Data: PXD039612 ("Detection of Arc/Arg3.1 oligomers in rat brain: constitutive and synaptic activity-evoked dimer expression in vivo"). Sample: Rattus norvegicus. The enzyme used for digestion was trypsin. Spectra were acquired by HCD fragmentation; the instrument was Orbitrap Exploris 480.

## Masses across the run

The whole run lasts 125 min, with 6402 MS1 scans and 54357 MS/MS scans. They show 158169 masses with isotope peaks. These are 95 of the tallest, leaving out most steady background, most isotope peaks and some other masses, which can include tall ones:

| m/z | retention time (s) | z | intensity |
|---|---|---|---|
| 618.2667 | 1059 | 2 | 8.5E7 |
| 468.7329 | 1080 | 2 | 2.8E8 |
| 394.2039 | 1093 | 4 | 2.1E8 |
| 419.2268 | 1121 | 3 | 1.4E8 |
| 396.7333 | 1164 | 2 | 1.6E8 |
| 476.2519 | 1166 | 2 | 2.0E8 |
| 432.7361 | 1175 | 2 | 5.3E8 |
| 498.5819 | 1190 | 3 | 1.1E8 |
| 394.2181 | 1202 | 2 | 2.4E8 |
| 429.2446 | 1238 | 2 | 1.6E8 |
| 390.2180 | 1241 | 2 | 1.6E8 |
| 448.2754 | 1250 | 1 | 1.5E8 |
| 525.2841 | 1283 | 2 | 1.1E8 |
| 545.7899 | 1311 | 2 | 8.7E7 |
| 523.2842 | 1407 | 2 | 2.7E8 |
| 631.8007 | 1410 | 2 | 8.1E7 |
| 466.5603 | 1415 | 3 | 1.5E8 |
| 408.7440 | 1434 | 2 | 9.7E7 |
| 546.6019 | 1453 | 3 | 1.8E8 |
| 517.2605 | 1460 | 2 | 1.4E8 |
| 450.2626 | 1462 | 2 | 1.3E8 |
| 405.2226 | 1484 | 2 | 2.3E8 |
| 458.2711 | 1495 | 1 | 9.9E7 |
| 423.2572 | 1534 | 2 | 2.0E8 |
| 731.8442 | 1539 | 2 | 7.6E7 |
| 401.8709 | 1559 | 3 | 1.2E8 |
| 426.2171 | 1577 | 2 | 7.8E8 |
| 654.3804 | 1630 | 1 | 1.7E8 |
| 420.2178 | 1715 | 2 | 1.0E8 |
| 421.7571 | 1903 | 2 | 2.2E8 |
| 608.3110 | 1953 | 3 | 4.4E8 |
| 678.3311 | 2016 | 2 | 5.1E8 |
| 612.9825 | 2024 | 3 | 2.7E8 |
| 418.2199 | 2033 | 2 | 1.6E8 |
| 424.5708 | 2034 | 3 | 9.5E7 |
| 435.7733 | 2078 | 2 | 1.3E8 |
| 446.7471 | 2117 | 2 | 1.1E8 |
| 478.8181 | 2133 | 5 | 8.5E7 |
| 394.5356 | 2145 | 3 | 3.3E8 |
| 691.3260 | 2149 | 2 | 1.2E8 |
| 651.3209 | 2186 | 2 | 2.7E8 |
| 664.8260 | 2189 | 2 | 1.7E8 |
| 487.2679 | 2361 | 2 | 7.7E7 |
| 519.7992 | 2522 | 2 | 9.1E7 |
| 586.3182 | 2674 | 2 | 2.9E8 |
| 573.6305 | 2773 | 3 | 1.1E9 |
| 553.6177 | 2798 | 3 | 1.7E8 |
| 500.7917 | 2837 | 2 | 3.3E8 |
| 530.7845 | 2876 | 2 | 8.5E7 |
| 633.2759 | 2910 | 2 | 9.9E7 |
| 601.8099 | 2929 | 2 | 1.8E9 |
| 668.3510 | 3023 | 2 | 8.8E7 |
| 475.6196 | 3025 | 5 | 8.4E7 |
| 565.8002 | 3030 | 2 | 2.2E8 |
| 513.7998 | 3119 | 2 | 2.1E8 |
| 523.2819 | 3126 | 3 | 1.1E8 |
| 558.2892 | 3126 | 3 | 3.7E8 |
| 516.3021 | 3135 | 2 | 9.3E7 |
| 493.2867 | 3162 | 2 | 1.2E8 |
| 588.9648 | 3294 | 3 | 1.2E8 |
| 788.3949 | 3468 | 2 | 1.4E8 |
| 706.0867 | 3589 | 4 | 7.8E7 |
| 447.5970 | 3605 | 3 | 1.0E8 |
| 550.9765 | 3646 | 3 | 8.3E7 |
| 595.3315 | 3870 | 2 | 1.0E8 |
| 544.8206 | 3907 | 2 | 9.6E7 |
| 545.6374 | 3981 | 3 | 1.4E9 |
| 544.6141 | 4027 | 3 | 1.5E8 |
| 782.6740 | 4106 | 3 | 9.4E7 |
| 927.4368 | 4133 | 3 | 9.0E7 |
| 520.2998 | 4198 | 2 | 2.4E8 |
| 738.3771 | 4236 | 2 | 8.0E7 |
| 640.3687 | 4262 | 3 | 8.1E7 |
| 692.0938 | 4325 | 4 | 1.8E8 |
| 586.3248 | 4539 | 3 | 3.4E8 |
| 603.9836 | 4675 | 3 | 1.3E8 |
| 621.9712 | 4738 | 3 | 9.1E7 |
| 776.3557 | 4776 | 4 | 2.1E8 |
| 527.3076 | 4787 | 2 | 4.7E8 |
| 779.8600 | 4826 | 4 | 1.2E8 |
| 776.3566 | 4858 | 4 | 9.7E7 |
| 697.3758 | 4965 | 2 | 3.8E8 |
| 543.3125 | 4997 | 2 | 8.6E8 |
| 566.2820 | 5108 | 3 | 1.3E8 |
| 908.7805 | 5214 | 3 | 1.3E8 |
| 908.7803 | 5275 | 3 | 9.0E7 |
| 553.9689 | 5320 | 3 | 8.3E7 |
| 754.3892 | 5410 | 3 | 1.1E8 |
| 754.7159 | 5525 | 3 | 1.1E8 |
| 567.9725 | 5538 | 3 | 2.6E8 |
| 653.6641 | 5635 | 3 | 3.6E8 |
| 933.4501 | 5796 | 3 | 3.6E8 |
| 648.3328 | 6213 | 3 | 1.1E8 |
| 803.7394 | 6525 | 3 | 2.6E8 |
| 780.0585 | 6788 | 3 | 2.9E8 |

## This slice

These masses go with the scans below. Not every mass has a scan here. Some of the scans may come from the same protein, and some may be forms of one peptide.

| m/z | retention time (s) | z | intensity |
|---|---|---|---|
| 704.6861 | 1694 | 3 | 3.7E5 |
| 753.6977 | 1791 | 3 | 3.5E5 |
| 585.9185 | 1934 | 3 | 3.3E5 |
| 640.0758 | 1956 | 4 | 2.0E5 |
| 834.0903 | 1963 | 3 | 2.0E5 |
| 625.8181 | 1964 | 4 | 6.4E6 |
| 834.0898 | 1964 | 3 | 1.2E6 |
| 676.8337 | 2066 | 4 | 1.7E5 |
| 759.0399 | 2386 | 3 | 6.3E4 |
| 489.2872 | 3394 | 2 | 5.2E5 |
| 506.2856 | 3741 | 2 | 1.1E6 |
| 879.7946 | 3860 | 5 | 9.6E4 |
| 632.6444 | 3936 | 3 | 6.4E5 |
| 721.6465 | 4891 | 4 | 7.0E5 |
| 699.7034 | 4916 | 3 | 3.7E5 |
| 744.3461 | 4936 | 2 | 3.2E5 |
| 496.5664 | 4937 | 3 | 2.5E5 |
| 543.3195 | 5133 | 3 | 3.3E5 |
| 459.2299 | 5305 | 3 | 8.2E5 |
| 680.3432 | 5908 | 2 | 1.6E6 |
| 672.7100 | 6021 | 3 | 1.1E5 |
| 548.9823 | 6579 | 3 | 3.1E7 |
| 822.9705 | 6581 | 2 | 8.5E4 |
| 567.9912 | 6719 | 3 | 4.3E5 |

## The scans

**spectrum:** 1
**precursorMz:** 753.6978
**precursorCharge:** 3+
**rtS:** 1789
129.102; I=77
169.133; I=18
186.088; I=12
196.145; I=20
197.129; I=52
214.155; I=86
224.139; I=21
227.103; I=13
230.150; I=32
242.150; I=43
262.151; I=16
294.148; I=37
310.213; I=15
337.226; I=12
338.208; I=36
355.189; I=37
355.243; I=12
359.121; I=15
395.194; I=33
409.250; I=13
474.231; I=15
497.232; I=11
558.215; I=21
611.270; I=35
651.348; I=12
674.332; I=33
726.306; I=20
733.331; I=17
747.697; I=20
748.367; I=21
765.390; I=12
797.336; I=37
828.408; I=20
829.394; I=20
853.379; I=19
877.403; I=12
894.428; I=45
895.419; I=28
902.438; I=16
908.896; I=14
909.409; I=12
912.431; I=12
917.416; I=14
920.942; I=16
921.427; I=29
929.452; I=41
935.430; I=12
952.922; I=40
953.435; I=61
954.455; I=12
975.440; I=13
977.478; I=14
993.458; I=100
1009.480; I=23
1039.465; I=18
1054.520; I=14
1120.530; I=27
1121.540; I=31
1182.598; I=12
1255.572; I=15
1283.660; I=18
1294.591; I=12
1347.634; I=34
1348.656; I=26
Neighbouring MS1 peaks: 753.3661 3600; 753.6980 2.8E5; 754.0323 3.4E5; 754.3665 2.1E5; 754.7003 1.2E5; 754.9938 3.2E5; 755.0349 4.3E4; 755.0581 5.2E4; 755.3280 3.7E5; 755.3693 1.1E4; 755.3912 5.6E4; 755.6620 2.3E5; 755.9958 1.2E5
Fragment ions: 169.133 [int PV-CO]; 197.129 [int PV]; 214.155 [a2]; 224.139 [b2-H2O]; 227.103 [int EP]; 230.150 [y2-CH4SO]; 242.150 [b2]; 294.148 [y2]; 337.226 [b3-H2O]; 338.208 [b3-NH3]; 359.121 [int DNE]; 395.194 [y3]; 409.250 [b4-NH3]; 497.232 [y9^2+]; 611.270 [y5]; 651.348 [b6-H2O]; 674.332 [y12^2+]; 726.306 [y6]; 733.331 [y7-CH4SO]; 747.697 [prec-H2O^3+]; 765.390 [b7-H2O]; 797.336 [y7]; 853.379 [y15^2+]; 894.428 [b8-H2O]; 895.419 [b8-NH3]; 908.896 [y16-NH3^2+]; 912.431 [b8]; 917.416 [y16^2+]; 929.452 [y9-CH4SO]; 952.922 [y17^2+]; 975.440 [y9-H2O]; 993.458 [y9]; 1009.480 [b9]; 1120.530 [b10-H2O]; 1121.540 [y10]; 1347.634 [y12]
Call: QLIAQDNEPEKPVADSETKM(ox)
Probability: 0.99

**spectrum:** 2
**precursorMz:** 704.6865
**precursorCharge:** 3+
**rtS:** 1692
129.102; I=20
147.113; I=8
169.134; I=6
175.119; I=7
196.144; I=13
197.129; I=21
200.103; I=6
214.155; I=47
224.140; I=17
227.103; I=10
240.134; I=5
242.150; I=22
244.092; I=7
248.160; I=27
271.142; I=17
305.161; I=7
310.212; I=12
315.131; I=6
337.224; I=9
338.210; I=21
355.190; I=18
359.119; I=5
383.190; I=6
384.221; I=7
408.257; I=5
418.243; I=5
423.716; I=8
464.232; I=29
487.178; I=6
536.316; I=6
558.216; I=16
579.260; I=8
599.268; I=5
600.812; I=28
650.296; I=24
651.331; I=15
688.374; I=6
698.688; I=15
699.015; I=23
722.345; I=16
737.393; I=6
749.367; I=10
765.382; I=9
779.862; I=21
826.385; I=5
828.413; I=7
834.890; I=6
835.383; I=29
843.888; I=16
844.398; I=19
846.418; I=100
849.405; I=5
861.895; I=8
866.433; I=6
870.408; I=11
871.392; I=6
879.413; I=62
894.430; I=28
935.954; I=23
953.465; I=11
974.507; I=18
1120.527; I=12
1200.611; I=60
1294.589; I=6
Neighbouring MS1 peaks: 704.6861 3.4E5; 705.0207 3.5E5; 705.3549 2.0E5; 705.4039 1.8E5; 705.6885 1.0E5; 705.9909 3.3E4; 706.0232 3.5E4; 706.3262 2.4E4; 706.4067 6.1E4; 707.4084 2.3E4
Compared with scan 1, the neutral mass is about 147.03 Da lighter. The peaks in common include that scan's b2. Moved by the same mass: scan 1's y2 to 147.113 (y1 here), y3 to 248.160 (y2 here), y5 to 464.232 (y4 here), y6 to 579.260 (y5 here), y7 to 650.296 (y6 here).
Fragment ions: 129.102 [y1-H2O]; 147.113 [y1]; 169.134 [int PV-CO]; 197.129 [int PV]; 200.103 [int AQ]; 214.155 [a2]; 224.140 [b2-H2O]; 227.103 [int EP]; 242.150 [b2]; 244.092 [int QD]; 248.160 [y2]; 315.131 [int AQD]; 337.224 [b3-H2O]; 338.210 [b3-NH3]; 359.119 [int DNE]; 383.190 [int PVAD]; 408.257 [b4-H2O]; 423.716 [y8^2+]; 464.232 [y4]; 487.178 [int QDNE]; 536.316 [b5-H2O]; 579.260 [y5]; 599.268 [int PVADSE]; 600.812 [y11^2+]; 650.296 [y6]; 698.688 [prec-H2O^3+]; 699.015 [prec-NH3^3+]; 722.345 [y13^2+]; 749.367 [y7]; 765.382 [b7-H2O]; 779.862 [y14^2+]; 828.413 [y8-H2O]; 834.890 [y15-H2O^2+]; 835.383 [y15-NH3^2+]; 843.888 [y15^2+]; 844.398 [y15^2+ isotope]; 846.418 [y8]; 870.408 [y16-H2O^2+]; 879.413 [y16^2+]; 894.430 [b8-H2O]; 935.954 [y17^2+]; 974.507 [y9]; 1120.527 [b10-H2O]; 1200.611 [y11]
Call: QLIAQDNEPEKPVADSETK
Probability: 0.99

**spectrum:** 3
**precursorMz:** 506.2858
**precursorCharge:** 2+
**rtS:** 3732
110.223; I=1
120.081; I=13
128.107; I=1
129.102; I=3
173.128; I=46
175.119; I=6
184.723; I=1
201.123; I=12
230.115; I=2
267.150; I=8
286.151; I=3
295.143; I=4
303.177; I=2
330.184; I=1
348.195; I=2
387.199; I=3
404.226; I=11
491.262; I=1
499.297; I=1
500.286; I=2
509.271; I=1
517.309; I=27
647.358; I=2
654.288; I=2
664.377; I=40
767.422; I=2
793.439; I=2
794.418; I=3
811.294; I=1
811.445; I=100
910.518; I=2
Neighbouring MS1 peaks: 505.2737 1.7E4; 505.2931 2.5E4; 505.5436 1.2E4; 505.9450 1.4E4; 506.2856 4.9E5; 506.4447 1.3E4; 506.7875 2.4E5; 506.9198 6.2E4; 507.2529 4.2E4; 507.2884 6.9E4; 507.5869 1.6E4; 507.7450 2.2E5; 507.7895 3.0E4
Fragment ions: 120.081 [imm. F]; 173.128 [a2]; 175.119 [y1]; 201.123 [b2]; 230.115 [int TQ]; 267.150 [int FF-CO]; 286.151 [y2-NH3]; 295.143 [int FF]; 303.177 [y2]; 330.184 [b3-H2O]; 348.195 [b3]; 387.199 [y3-NH3]; 404.226 [y3]; 499.297 [y4-H2O]; 500.286 [y4-NH3]; 517.309 [y4]; 647.358 [y5-NH3]; 664.377 [y5]; 793.439 [y6-H2O]; 794.418 [y6-NH3]; 811.445 [y6]; 910.518 [y7]
Call: TVFFLTQR
Probability: 0.99

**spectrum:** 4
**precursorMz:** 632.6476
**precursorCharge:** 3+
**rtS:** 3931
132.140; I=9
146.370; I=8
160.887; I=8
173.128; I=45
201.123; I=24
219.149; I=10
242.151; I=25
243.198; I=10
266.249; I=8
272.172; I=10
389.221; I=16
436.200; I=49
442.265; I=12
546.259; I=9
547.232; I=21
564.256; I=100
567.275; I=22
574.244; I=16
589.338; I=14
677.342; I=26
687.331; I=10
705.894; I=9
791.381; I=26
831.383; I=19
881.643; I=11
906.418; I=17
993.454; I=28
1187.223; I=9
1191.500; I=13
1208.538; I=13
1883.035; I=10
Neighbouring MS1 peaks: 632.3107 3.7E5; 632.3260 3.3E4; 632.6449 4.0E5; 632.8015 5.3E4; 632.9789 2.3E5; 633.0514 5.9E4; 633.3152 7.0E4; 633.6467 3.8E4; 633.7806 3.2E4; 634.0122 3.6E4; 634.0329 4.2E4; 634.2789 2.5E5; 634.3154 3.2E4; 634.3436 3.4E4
Fragment ions: 173.128 [a2]; 201.123 [b2]; 242.151 [int LQ]; 389.221 [int LQF]; 436.200 [y3]; 442.265 [b4]; 547.232 [y4-NH3]; 564.256 [y4]; 589.338 [b5]; 677.342 [y5]; 791.381 [y6]; 906.418 [y7]; 993.454 [y8]; 1191.500 [y10-NH3]; 1208.538 [y10]
Call: TVLQFVSQSDNIQSC(cam)R(me)
Probability: 0.90

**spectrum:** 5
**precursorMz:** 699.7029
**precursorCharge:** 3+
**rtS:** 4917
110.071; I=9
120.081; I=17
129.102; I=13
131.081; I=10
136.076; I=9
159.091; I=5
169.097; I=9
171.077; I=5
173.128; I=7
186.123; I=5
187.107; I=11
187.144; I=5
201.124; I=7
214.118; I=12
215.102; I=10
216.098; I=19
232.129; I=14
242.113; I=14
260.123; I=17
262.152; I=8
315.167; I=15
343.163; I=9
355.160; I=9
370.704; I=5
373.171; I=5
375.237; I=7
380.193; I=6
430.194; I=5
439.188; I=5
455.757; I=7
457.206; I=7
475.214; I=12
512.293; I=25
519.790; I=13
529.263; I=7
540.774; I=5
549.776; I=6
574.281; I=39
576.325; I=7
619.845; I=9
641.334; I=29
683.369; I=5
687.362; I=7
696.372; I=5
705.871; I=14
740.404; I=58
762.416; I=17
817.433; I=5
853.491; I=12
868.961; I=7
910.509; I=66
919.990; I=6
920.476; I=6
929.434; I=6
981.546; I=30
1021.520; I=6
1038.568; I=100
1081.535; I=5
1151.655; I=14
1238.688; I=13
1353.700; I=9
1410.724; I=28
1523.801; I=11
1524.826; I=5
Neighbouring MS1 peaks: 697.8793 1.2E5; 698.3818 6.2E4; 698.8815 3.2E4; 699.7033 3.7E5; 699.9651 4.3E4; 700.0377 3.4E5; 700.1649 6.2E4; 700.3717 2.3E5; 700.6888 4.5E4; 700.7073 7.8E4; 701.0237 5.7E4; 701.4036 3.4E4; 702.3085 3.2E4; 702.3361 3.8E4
Fragment ions: 110.071 [imm. H]; 131.081 [a1]; 173.128 [int SL-CO]; 186.123 [int NV-CO]; 201.124 [int SL]; 214.118 [int NV]; 216.098 [int TN]; 232.129 [a2]; 242.113 [b2-H2O]; 260.123 [b2]; 262.152 [y2]; 315.167 [int TNV]; 343.163 [b3-H2O]; 370.704 [y6^2+]; 373.171 [int LGDS]; 375.237 [y3]; 380.193 [int EHL]; 455.757 [y8^2+]; 457.206 [b4-H2O]; 475.214 [b4]; 512.293 [y4]; 519.790 [y10^2+]; 574.281 [b5]; 576.325 [y11^2+]; 619.845 [y12^2+]; 641.334 [y5]; 687.362 [b6]; 705.871 [y14^2+]; 740.404 [y6]; 762.416 [y15^2+]; 853.491 [y7]; 868.961 [y17^2+]; 910.509 [y8]; 929.434 [b9-NH3]; 981.546 [y9]; 1038.568 [y10]; 1151.655 [y11]; 1238.688 [y12]; 1353.700 [y13]; 1410.724 [y14]; 1523.801 [y15]
Call: (cam)-TTTNVLGDSLGAGIVEHLSR
Probability: 0.75
Other candidates: other (confidence 0.25)

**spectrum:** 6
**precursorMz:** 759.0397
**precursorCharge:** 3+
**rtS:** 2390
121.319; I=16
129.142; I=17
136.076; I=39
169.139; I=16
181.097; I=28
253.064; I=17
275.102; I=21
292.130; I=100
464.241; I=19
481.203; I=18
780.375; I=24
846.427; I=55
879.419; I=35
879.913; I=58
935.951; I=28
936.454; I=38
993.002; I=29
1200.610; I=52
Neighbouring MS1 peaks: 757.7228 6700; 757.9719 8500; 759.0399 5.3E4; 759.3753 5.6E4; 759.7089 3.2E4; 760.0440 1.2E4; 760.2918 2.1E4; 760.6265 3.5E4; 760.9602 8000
Compared with scan 2, this peptide measures about 163.06 Da heavier. The peaks in common include scan 2's y4, y8, y11, y16^2+ and y17^2+.
Fragment ions: 136.076 [imm. Y]; 275.102 [b2-NH3]; 292.130 [b2]; 464.241 [y4]; 846.427 [y8]; 879.419 [y16^2+]; 879.913 [y16^2+ isotope]; 935.951 [y17^2+]; 936.454 [y17^2+ isotope]; 1200.610 [y11]
Call: YQLIAQDNEPEKPVADSETK
Probability: 0.90

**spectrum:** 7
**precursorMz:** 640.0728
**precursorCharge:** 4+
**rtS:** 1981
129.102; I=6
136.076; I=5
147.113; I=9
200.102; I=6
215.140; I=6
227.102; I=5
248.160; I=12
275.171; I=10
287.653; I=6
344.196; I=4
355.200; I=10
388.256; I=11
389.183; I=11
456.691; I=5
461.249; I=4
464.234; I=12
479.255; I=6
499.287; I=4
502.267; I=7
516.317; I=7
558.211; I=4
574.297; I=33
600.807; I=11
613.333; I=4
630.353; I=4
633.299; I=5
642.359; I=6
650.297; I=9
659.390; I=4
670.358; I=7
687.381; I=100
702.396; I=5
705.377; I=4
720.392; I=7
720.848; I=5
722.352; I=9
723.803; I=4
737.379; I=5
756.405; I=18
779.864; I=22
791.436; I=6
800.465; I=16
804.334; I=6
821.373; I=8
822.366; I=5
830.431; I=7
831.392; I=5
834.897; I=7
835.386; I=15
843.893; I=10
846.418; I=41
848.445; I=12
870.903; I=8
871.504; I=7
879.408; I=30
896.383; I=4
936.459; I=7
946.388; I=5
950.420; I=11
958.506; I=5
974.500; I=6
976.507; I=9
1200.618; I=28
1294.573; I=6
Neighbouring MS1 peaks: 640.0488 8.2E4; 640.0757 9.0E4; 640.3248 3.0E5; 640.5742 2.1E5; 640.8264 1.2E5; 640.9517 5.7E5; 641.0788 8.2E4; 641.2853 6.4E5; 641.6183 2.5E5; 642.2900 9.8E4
Fragment ions: 129.102 [y1-H2O]; 136.076 [imm. Y]; 147.113 [y1]; 200.102 [int AQ]; 227.102 [int EP]; 248.160 [y2]; 287.653 [b4^2+]; 344.196 [b5^2+]; 355.200 [int PEK]; 389.183 [int PYQ]; 464.234 [y4]; 502.267 [int PYQL]; 574.297 [b4]; 600.807 [y11^2+]; 650.297 [y6]; 659.390 [a5]; 670.358 [b5-NH3]; 687.381 [b5]; 722.352 [y13^2+]; 779.864 [y14^2+]; 800.465 [b6]; 835.386 [y15-NH3^2+]; 843.893 [y15^2+]; 846.418 [y8]; 870.903 [y16-NH3^2+]; 871.504 [b7]; 879.408 [y16^2+]; 1200.618 [y11]
Call: (cam)-KPYQLIAQDNEPEKPVADSETK
Probability: 0.45
Other candidates: K(cam)PYQLIAQDNEPEKPVADSETK (confidence 0.20); other (confidence 0.35)
The peaks do not settle the modification site.

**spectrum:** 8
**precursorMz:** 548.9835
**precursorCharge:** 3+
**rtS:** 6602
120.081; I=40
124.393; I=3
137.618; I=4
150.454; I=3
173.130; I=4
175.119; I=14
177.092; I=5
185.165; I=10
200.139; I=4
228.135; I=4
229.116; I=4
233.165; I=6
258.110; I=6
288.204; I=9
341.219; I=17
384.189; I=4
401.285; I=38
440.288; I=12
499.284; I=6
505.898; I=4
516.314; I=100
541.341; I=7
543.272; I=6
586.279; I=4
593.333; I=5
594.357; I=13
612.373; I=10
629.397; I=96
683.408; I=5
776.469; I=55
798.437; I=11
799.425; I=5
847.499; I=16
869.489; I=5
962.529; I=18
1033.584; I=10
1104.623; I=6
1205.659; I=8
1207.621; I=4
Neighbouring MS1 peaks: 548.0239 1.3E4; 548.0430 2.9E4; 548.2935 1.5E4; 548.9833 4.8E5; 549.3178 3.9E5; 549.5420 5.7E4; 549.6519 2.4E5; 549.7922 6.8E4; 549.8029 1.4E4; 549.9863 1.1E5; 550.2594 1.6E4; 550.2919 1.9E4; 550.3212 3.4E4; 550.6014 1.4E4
Fragment ions: 120.081 [imm. F]; 175.119 [y1]; 185.165 [a2]; 200.139 [int VQ-CO]; 228.135 [int VQ]; 258.110 [int AAD]; 288.204 [y2]; 341.219 [b3]; 401.285 [y3]; 440.288 [b4]; 499.284 [y4-NH3]; 516.314 [y4]; 541.341 [b5]; 594.357 [b6-H2O]; 612.373 [b6]; 629.397 [y5]; 683.408 [b7]; 776.469 [y6]; 798.437 [b8]; 847.499 [y7]; 869.489 [b9]; 962.529 [y8]; 1033.584 [y9]; 1104.623 [y10]; 1205.659 [y11]
Call: IVQVTAADAFLDLIR
Probability: 0.99

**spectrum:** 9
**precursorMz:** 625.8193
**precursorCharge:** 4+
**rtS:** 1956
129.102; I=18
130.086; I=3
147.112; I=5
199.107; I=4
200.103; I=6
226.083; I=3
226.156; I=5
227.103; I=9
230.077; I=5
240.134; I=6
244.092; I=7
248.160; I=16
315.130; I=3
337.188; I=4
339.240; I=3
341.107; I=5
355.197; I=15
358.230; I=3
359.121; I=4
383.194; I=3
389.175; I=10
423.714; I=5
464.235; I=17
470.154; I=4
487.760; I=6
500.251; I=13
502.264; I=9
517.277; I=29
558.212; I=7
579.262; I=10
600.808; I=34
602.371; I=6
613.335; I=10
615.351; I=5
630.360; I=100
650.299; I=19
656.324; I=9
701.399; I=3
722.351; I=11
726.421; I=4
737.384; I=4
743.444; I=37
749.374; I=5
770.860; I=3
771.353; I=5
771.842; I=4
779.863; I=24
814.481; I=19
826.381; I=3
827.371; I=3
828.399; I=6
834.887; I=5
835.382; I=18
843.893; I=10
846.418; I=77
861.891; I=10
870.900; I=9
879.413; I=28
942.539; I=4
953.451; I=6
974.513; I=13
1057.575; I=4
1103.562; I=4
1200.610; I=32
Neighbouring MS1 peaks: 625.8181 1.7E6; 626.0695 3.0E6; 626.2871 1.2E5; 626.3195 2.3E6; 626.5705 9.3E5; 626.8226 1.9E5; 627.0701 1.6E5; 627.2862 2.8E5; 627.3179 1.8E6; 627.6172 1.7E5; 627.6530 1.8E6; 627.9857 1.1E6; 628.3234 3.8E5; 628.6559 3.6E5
Compared with scan 6, this peptide measures about 225.15 Da heavier. Shared peaks include that scan's y4, y8, y11 and y16^2+. Shifted by that mass: that scan's b2 to 517.277 (b4 here).
Fragment ions: 129.102 [y1-H2O]; 130.086 [y1-NH3]; 147.112 [y1]; 199.107 [int EP-CO]; 200.103 [int AQ]; 226.156 [b2]; 227.103 [int EP]; 230.077 [int DN]; 244.092 [int QD]; 248.160 [y2]; 315.130 [int AQD]; 337.188 [int PEK-H2O]; 341.107 [int DNE-H2O]; 355.197 [int PEK]; 359.121 [int DNE]; 383.194 [int PVAD]; 423.714 [y8^2+]; 464.235 [y4]; 487.760 [y9^2+]; 500.251 [b4-NH3]; 502.264 [int PYQL]; 517.277 [b4]; 579.262 [y5]; 600.808 [y11^2+]; 613.335 [b5-NH3]; 615.351 [int PYQLI]; 630.360 [b5]; 650.299 [y6]; 656.324 [y12-H2O^2+]; 722.351 [y13^2+]; 726.421 [b6-NH3]; 743.444 [b6]; 749.374 [y7]; 770.860 [y14-H2O^2+]; 771.353 [y14-NH3^2+]; 779.863 [y14^2+]; 814.481 [b7]; 834.887 [y15-H2O^2+]; 835.382 [y15-NH3^2+]; 843.893 [y15^2+]; 846.418 [y8]; 870.900 [y16-NH3^2+]; 879.413 [y16^2+]; 942.539 [b8]; 974.513 [y9]; 1057.575 [b9]; 1103.562 [y10]; 1200.610 [y11]
Call: KPYQLIAQDNEPEKPVADSETK
Probability: 0.99

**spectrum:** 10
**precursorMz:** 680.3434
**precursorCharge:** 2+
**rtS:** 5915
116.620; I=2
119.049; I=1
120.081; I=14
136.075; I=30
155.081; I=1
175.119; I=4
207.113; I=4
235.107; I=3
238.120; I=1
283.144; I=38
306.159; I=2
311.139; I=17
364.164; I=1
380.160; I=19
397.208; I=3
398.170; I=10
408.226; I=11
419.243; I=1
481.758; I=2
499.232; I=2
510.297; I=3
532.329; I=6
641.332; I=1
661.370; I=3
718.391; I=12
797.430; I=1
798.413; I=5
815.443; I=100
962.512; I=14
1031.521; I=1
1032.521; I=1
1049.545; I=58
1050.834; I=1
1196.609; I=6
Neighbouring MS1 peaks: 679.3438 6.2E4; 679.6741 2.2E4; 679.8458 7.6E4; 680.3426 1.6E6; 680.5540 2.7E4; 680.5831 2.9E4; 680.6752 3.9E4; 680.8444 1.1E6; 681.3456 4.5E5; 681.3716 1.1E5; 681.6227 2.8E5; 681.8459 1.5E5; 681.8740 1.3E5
Fragment ions: 120.081 [imm. F]; 136.075 [imm. Y]; 155.081 [int PG]; 175.119 [y1]; 207.113 [int FS-CO]; 235.107 [int FS]; 283.144 [a2]; 306.159 [y2]; 311.139 [b2]; 380.160 [b3-H2O]; 397.208 [int PGEL]; 398.170 [b3]; 408.226 [y7^2+]; 419.243 [y3]; 481.758 [y8^2+]; 532.329 [y4]; 641.332 [int PGELLM]; 661.370 [y5]; 718.391 [y6]; 797.430 [y7-H2O]; 798.413 [y7-NH3]; 815.443 [y7]; 962.512 [y8]; 1032.521 [y9-NH3]; 1049.545 [y9]; 1196.609 [y10]
Call: YFSFPGELLMR
Probability: 0.99

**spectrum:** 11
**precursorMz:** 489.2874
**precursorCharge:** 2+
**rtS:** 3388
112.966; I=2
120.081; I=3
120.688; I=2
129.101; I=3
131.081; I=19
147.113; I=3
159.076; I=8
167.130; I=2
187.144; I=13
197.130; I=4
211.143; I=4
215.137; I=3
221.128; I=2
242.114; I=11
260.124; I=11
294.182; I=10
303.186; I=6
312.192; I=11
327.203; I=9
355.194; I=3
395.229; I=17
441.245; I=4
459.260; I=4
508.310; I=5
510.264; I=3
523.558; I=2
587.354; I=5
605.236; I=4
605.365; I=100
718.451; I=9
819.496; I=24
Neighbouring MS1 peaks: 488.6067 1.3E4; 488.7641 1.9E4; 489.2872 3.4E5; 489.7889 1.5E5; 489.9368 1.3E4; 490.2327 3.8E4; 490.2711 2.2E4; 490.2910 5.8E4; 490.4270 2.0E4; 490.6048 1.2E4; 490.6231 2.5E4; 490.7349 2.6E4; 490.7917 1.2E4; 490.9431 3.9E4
Fragment ions: 120.081 [imm. F]; 129.101 [y1-H2O]; 131.081 [a2]; 147.113 [y1]; 159.076 [b2]; 187.144 [int TL-CO]; 197.130 [int TL-H2O]; 211.143 [int LP]; 215.137 [int TL]; 242.114 [b3-H2O]; 260.124 [b3]; 294.182 [y2]; 303.186 [y5^2+]; 312.192 [int TLP]; 355.194 [b4-H2O]; 395.229 [y3]; 459.260 [int PITF]; 508.310 [y4]; 587.354 [y5-H2O]; 605.365 [y5]; 718.451 [y6]; 819.496 [y7]
Call: SATLPITFK
Probability: 0.99

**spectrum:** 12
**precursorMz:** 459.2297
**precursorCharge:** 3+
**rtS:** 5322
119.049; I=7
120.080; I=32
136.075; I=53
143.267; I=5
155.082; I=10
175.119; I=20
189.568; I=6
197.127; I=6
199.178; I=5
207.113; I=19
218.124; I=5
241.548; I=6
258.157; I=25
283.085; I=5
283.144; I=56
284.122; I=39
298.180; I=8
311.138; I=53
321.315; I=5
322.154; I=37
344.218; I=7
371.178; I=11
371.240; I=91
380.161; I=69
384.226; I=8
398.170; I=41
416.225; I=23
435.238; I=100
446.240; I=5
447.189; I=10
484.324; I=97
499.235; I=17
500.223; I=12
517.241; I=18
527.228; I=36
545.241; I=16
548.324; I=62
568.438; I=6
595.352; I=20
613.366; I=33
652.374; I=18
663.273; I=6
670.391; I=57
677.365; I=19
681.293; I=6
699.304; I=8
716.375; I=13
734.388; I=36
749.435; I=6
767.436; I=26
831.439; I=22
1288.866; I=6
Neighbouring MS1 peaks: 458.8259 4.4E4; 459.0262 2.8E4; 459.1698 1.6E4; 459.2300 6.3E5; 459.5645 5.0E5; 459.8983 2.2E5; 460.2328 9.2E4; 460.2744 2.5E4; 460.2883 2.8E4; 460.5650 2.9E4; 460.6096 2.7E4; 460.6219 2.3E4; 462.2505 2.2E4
Relative to scan 10, the neutral mass is about 16.00 Da heavier. The peaks in common include that scan's b2, b3 and y1. Shifted by that mass: that scan's y2 to 322.154, y3 to 435.238, y4 to 548.324, y5 to 677.365, y6 to 734.388.
Fragment ions: 120.080 [imm. F]; 136.075 [imm. Y]; 155.082 [int PG]; 175.119 [y1]; 218.124 [y3^2+]; 258.157 [y2-CH4SO]; 283.144 [a2]; 284.122 [int PGE]; 311.138 [b2]; 322.154 [y2]; 371.240 [y3-CH4SO]; 380.161 [b3-H2O]; 384.226 [y7-CH4SO^2+]; 398.170 [b3]; 416.225 [y7^2+]; 435.238 [y3]; 484.324 [y4-CH4SO]; 517.241 [a4]; 527.228 [b4-H2O]; 545.241 [b4]; 548.324 [y4]; 613.366 [y5-CH4SO]; 670.391 [y6-CH4SO]; 677.365 [y5]; 681.293 [b6-H2O]; 699.304 [b6]; 716.375 [y6-H2O]; 734.388 [y6]; 767.436 [y7-CH4SO]; 831.439 [y7]
Call: YFSFPGELLM(ox)R
Probability: 0.99

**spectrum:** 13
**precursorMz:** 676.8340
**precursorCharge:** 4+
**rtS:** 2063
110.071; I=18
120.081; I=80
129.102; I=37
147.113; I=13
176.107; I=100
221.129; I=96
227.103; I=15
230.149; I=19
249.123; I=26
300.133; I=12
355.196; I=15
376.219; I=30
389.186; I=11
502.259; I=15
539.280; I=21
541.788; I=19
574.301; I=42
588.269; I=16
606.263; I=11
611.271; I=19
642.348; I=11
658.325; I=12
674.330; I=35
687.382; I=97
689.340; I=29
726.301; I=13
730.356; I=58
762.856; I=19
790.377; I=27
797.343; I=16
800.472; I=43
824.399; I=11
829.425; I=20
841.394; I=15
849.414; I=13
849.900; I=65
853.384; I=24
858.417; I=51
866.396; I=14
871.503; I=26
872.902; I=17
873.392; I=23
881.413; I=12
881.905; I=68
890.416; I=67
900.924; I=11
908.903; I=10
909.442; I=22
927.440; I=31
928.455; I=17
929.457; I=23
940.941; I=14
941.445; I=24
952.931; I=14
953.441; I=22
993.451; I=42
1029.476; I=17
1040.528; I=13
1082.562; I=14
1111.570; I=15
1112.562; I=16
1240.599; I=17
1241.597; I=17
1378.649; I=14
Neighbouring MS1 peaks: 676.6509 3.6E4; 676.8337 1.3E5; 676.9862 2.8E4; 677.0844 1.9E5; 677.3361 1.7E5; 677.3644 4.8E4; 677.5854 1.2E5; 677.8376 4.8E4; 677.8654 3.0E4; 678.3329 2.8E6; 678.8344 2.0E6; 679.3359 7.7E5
Fragment ions: none
Call: no peptide assigned

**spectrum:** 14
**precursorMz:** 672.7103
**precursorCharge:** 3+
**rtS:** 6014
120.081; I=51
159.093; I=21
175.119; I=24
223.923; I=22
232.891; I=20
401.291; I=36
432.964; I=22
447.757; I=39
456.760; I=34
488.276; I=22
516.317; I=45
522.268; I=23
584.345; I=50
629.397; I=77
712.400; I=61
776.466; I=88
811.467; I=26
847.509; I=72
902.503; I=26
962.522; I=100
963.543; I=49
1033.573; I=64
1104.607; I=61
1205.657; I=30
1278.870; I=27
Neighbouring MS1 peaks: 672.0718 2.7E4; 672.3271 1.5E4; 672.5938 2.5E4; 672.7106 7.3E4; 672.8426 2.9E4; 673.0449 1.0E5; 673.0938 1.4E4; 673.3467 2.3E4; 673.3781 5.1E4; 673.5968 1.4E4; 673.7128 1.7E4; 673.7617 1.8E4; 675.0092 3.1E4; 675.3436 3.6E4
Fragment ions: 120.081 [imm. F]; 175.119 [y1]; 401.291 [y3]; 447.757 [b8-H2O^2+]; 456.760 [b8^2+]; 516.317 [y4]; 584.345 [b5]; 629.397 [y5]; 712.400 [b6]; 776.466 [y6]; 811.467 [b7]; 847.509 [y7]; 962.522 [y8]; 1033.573 [y9]; 1104.607 [y10]; 1205.657 [y11]
Call: EGK(cam)IVQVTAADAFLDLIR
Probability: 0.35
Other candidates: (cam)-EGKIVQVTAADAFLDLIR (confidence 0.20); E(cam)GKIVQVTAADAFLDLIR (confidence 0.10); other (confidence 0.35)
The peaks do not settle the modification site.

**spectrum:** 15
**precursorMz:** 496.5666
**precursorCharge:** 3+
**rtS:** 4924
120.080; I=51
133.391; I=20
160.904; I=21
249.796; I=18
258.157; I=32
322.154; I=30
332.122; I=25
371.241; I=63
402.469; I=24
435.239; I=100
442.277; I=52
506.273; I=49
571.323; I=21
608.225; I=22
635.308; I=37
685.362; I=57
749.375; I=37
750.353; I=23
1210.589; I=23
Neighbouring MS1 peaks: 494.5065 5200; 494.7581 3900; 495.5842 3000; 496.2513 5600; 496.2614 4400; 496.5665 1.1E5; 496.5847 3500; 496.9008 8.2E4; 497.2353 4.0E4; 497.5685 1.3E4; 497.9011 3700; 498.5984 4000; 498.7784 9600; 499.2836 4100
Fragment ions: 120.080 [imm. F]; 258.157 [y2-CH4SO]; 322.154 [y2]; 371.241 [y3-CH4SO]; 435.239 [y3]; 442.277 [y4-CH4SO]; 506.273 [y4]; 571.323 [y5-CH4SO]; 608.225 [b5-H2O]; 635.308 [y5]; 685.362 [y6-CH4SO]
Call: EFFDSLNEAIM(ox)R
Probability: 0.90

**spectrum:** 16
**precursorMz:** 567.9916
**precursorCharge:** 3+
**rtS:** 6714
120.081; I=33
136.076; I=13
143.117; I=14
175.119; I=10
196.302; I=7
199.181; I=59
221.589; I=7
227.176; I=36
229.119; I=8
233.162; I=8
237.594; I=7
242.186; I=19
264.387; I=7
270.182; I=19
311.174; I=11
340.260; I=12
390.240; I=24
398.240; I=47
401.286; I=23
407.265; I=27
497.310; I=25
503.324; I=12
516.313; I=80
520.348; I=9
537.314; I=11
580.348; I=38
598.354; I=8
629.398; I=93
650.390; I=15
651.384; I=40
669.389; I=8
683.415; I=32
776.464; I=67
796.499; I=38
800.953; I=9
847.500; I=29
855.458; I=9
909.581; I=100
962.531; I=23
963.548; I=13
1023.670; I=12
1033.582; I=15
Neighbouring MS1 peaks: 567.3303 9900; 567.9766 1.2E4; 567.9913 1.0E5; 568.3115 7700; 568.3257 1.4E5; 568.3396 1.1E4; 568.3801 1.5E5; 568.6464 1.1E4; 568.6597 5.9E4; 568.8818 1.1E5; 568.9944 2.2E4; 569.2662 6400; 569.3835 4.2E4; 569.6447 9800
Relative to scan 8, this peptide measures about 57.02 Da heavier. Shared peaks include scan 8's y1, y3, y4, y5, y6, y7 and y8. Moved by the same mass: scan 8's b3 to 398.240, b4 to 497.310, b5 to 598.354, b6 to 669.389, b8 to 855.458.
Fragment ions: 120.081 [imm. F]; 143.117 [a1]; 175.119 [y1]; 199.181 [int LI-CO]; 227.176 [int LI]; 229.119 [int LD]; 242.186 [a2]; 270.182 [b2]; 398.240 [b3]; 401.286 [y3]; 497.310 [b4]; 516.313 [y4]; 580.348 [b5-H2O]; 598.354 [b5]; 629.398 [y5]; 651.384 [b6-H2O]; 669.389 [b6]; 776.464 [y6]; 847.500 [y7]; 855.458 [b8]; 962.531 [y8]
Call: (cam)-IVQVTAADAFLDLIR
Probability: 0.70
Other candidates: other (confidence 0.30)

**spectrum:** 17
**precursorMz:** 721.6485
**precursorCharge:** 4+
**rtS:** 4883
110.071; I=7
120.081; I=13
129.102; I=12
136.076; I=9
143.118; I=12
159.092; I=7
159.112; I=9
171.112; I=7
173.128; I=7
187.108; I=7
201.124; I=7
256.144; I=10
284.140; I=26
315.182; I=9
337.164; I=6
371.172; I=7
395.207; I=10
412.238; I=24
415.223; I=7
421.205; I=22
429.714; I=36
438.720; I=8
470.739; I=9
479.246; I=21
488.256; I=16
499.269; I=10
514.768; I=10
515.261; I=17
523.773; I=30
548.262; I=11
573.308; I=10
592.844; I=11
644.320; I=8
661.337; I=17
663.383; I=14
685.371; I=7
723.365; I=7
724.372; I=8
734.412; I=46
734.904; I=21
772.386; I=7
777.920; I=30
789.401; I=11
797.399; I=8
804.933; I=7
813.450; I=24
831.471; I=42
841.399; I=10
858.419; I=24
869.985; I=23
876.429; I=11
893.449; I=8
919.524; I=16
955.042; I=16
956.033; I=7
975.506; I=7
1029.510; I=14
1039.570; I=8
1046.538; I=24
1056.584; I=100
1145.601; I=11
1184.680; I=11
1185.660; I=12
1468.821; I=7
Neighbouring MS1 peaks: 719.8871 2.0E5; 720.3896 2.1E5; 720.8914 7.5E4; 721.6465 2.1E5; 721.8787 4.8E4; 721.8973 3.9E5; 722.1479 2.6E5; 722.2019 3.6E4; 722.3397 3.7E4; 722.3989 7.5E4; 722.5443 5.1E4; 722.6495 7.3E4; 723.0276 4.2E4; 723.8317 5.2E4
Fragment ions: 110.071 [imm. H]; 120.081 [imm. F]; 129.102 [y1-H2O]; 143.118 [int VA-CO]; 159.092 [imm. W]; 159.112 [int SV-CO]; 171.112 [int VA]; 187.108 [int SV]; 256.144 [int PW-CO]; 284.140 [int PW]; 315.182 [int WK]; 337.164 [b3]; 371.172 [int SPW]; 395.207 [b7^2+]; 412.238 [int PWK]; 429.714 [b8-H2O^2+]; 438.720 [b8^2+]; 479.246 [b9-H2O^2+]; 488.256 [b9^2+]; 499.269 [int SPWK]; 514.768 [b10-H2O^2+]; 515.261 [b10-NH3^2+]; 523.773 [b10^2+]; 548.262 [b5]; 573.308 [b11^2+]; 592.844 [y11^2+]; 644.320 [b6-NH3]; 661.337 [b6]; 663.383 [y6]; 734.412 [y7]; 772.386 [b7-NH3]; 777.920 [y14^2+]; 789.401 [b7]; 804.933 [y15-NH3^2+]; 813.450 [y15^2+]; 831.471 [y8]; 858.419 [b8-H2O]; 869.985 [y16^2+]; 876.429 [b8]; 919.524 [y17^2+]; 955.042 [y18^2+]; 975.506 [b9]; 1029.510 [b10-NH3]; 1039.570 [y10-NH3]; 1046.538 [b10]; 1056.584 [y10]; 1145.601 [b11]; 1184.680 [y11]
Call: QHAPNLQSVAVLASPWKPQPAGAFQLK
Probability: 0.99

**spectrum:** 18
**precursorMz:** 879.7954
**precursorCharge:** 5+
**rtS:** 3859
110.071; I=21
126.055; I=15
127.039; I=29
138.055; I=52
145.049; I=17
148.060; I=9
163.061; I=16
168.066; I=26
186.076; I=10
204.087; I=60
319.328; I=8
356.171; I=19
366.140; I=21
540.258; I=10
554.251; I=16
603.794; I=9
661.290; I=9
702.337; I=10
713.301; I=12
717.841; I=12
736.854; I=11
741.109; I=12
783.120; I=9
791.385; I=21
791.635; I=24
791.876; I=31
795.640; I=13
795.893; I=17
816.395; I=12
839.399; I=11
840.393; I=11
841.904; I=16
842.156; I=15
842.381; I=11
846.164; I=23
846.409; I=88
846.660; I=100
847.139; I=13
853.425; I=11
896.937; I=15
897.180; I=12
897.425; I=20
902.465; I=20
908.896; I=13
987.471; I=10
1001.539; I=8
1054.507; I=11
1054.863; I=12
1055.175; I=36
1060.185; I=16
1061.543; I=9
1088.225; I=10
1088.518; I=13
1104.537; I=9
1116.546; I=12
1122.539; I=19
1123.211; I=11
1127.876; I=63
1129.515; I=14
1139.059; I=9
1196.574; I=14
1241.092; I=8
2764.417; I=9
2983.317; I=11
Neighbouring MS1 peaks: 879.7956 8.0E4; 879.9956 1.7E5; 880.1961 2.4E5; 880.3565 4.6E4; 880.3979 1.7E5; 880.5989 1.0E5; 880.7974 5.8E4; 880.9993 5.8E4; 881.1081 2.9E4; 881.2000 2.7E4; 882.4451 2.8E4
Fragment ions: 110.071 [imm. H]; 138.055 [oxonium HexNAc fragment]; 168.066 [oxonium HexNAc-2H2O]; 186.076 [oxonium HexNAc-H2O]; 204.087 [oxonium HexNAc]; 356.171 [b3]; 366.140 [oxonium HexHexNAc]; 554.251 [b10^2+]; 603.794 [b11^2+]; 661.290 [b12^2+]; 702.337 [y6]; 713.301 [b6]; 717.841 [b13^2+]; 816.395 [y14^2+]; 846.164 [Y1^4+]; 846.409 [Y1^4+ isotope]; 846.660 [Y1^4+ 2nd isotope]; 896.937 [Y2^4+]; 897.180 [Y2^4+ isotope]; 897.425 [Y2^4+ 2nd isotope]; 902.465 [y8]; 987.471 [y26^3+]; 1001.539 [y9]; 1060.185 [Y0^3+]; 1127.876 [Y1^3+]; 1139.059 [b20^2+]
Call: AFHQNDVSAHVDILEYSHN(HexNAc2Hex5)VTVGYYATK
Probability: 0.90

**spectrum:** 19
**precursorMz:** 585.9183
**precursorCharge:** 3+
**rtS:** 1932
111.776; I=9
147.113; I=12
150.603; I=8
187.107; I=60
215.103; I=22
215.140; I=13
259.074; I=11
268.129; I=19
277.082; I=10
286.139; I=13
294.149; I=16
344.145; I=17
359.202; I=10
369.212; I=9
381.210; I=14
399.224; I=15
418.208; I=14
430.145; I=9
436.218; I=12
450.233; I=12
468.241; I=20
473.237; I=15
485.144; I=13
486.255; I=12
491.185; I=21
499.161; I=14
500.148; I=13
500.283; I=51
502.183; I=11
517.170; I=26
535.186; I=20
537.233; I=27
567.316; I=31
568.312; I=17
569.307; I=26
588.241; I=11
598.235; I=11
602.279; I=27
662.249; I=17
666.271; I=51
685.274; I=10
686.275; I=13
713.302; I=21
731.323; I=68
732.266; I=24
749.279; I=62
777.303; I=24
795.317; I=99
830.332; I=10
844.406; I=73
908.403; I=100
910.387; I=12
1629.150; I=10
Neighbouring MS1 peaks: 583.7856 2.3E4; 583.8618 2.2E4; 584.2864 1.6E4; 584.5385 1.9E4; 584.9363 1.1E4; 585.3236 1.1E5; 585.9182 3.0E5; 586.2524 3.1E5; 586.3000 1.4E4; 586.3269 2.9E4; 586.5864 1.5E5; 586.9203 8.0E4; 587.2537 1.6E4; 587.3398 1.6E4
Fragment ions: 147.113 [y1]; 187.107 [a2]; 215.103 [b2]; 294.149 [y2]; 344.145 [b3]; 473.237 [y4-CH4SO]; 491.185 [b4]; 537.233 [y4]; 602.279 [y5-CH4SO]; 662.249 [b6]; 666.271 [y5]; 685.274 [b7-CH4SO]; 731.323 [y6-CH4SO]; 749.279 [b7]; 777.303 [y6-H2O]; 795.317 [y6]; 830.332 [b8-H2O]; 844.406 [y7-CH4SO]; 908.403 [y7]
Call: DVEM(ox)GNSVIEENEM(ox)K
Probability: 0.99

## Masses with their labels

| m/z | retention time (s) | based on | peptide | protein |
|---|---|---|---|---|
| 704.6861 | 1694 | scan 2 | QLIAQDNEPEKPVADSETK | Slc1a3 |
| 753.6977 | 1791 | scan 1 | QLIAQDNEPEKPVADSETKM(ox) | Slc1a3 |
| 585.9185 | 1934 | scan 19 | DVEM(ox)GNSVIEENEM(ox)K | Slc1a3 |
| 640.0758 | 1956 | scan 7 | (cam)-KPYQLIAQDNEPEKPVADSETK (only a guess) | Slc1a3, if the peptide is right |
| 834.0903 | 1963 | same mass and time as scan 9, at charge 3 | KPYQLIAQDNEPEKPVADSETK | Slc1a3 |
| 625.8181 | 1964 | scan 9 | KPYQLIAQDNEPEKPVADSETK | Slc1a3 |
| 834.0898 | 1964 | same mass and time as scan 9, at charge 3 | KPYQLIAQDNEPEKPVADSETK | Slc1a3 |
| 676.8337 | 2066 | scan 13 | unassigned | - |
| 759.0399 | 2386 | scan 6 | YQLIAQDNEPEKPVADSETK | Slc1a3 |
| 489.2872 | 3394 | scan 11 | SATLPITFK | Slc1a3 |
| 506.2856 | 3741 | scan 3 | TVFFLTQR | RIKEN cDNA D430041D05 gene like (A0A8I6GJS5) |
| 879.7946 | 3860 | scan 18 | AFHQNDVSAHVDILEYSHN(HexNAc2Hex5)VTVGYYATK | RIKEN cDNA D430041D05 gene like (A0A8I6GJS5) |
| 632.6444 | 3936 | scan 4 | TVLQFVSQSDNIQSC(cam)R(me) | RIKEN cDNA D430041D05 gene like (A0A8I6GJS5) |
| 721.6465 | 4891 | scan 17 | QHAPNLQSVAVLASPWKPQPAGAFQLK | RIKEN cDNA D430041D05 gene like (A0A8I6GJS5) |
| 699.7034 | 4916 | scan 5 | (cam)-TTTNVLGDSLGAGIVEHLSR (uncertain) | Slc1a3, if the peptide is right |
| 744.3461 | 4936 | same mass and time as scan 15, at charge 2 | EFFDSLNEAIM(ox)R | Slc1a3 |
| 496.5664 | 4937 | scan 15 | EFFDSLNEAIM(ox)R | Slc1a3 |
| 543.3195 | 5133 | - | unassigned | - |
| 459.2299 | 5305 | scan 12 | YFSFPGELLM(ox)R | Slc1a3 (or a close relative) |
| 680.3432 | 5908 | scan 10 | YFSFPGELLMR | Slc1a3 (or a close relative) |
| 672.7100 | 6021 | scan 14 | EGK(cam)IVQVTAADAFLDLIR (only a guess) | Slc1a3, if the peptide is right |
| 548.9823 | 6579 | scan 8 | IVQVTAADAFLDLIR | Slc1a3 |
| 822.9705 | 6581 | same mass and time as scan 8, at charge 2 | IVQVTAADAFLDLIR | Slc1a3 |
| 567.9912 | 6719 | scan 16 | (cam)-IVQVTAADAFLDLIR (uncertain) | Slc1a3, if the peptide is right |

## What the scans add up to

- Scans 1, 2, 6, 8, 9, 10, 11, 12, 15 and 19: 9 peptides of Excitatory amino acid transporter 1 (Slc1a3, P24942). These scans cover residues 80-90, 161-175, 269-280, 366-374 and 506-543 of its 543 residues. 1 of the peptides could also come from a close relative. Scans 5, 7, 14 and 16 may belong here too.
- Scans 3, 4, 17 and 18: 4 peptides of RIKEN cDNA D430041D05 gene like (G2, A0A8I6GJS5). These scans cover residues 1130-1137, 1160-1187 and 1215-1257 of its 2148 residues.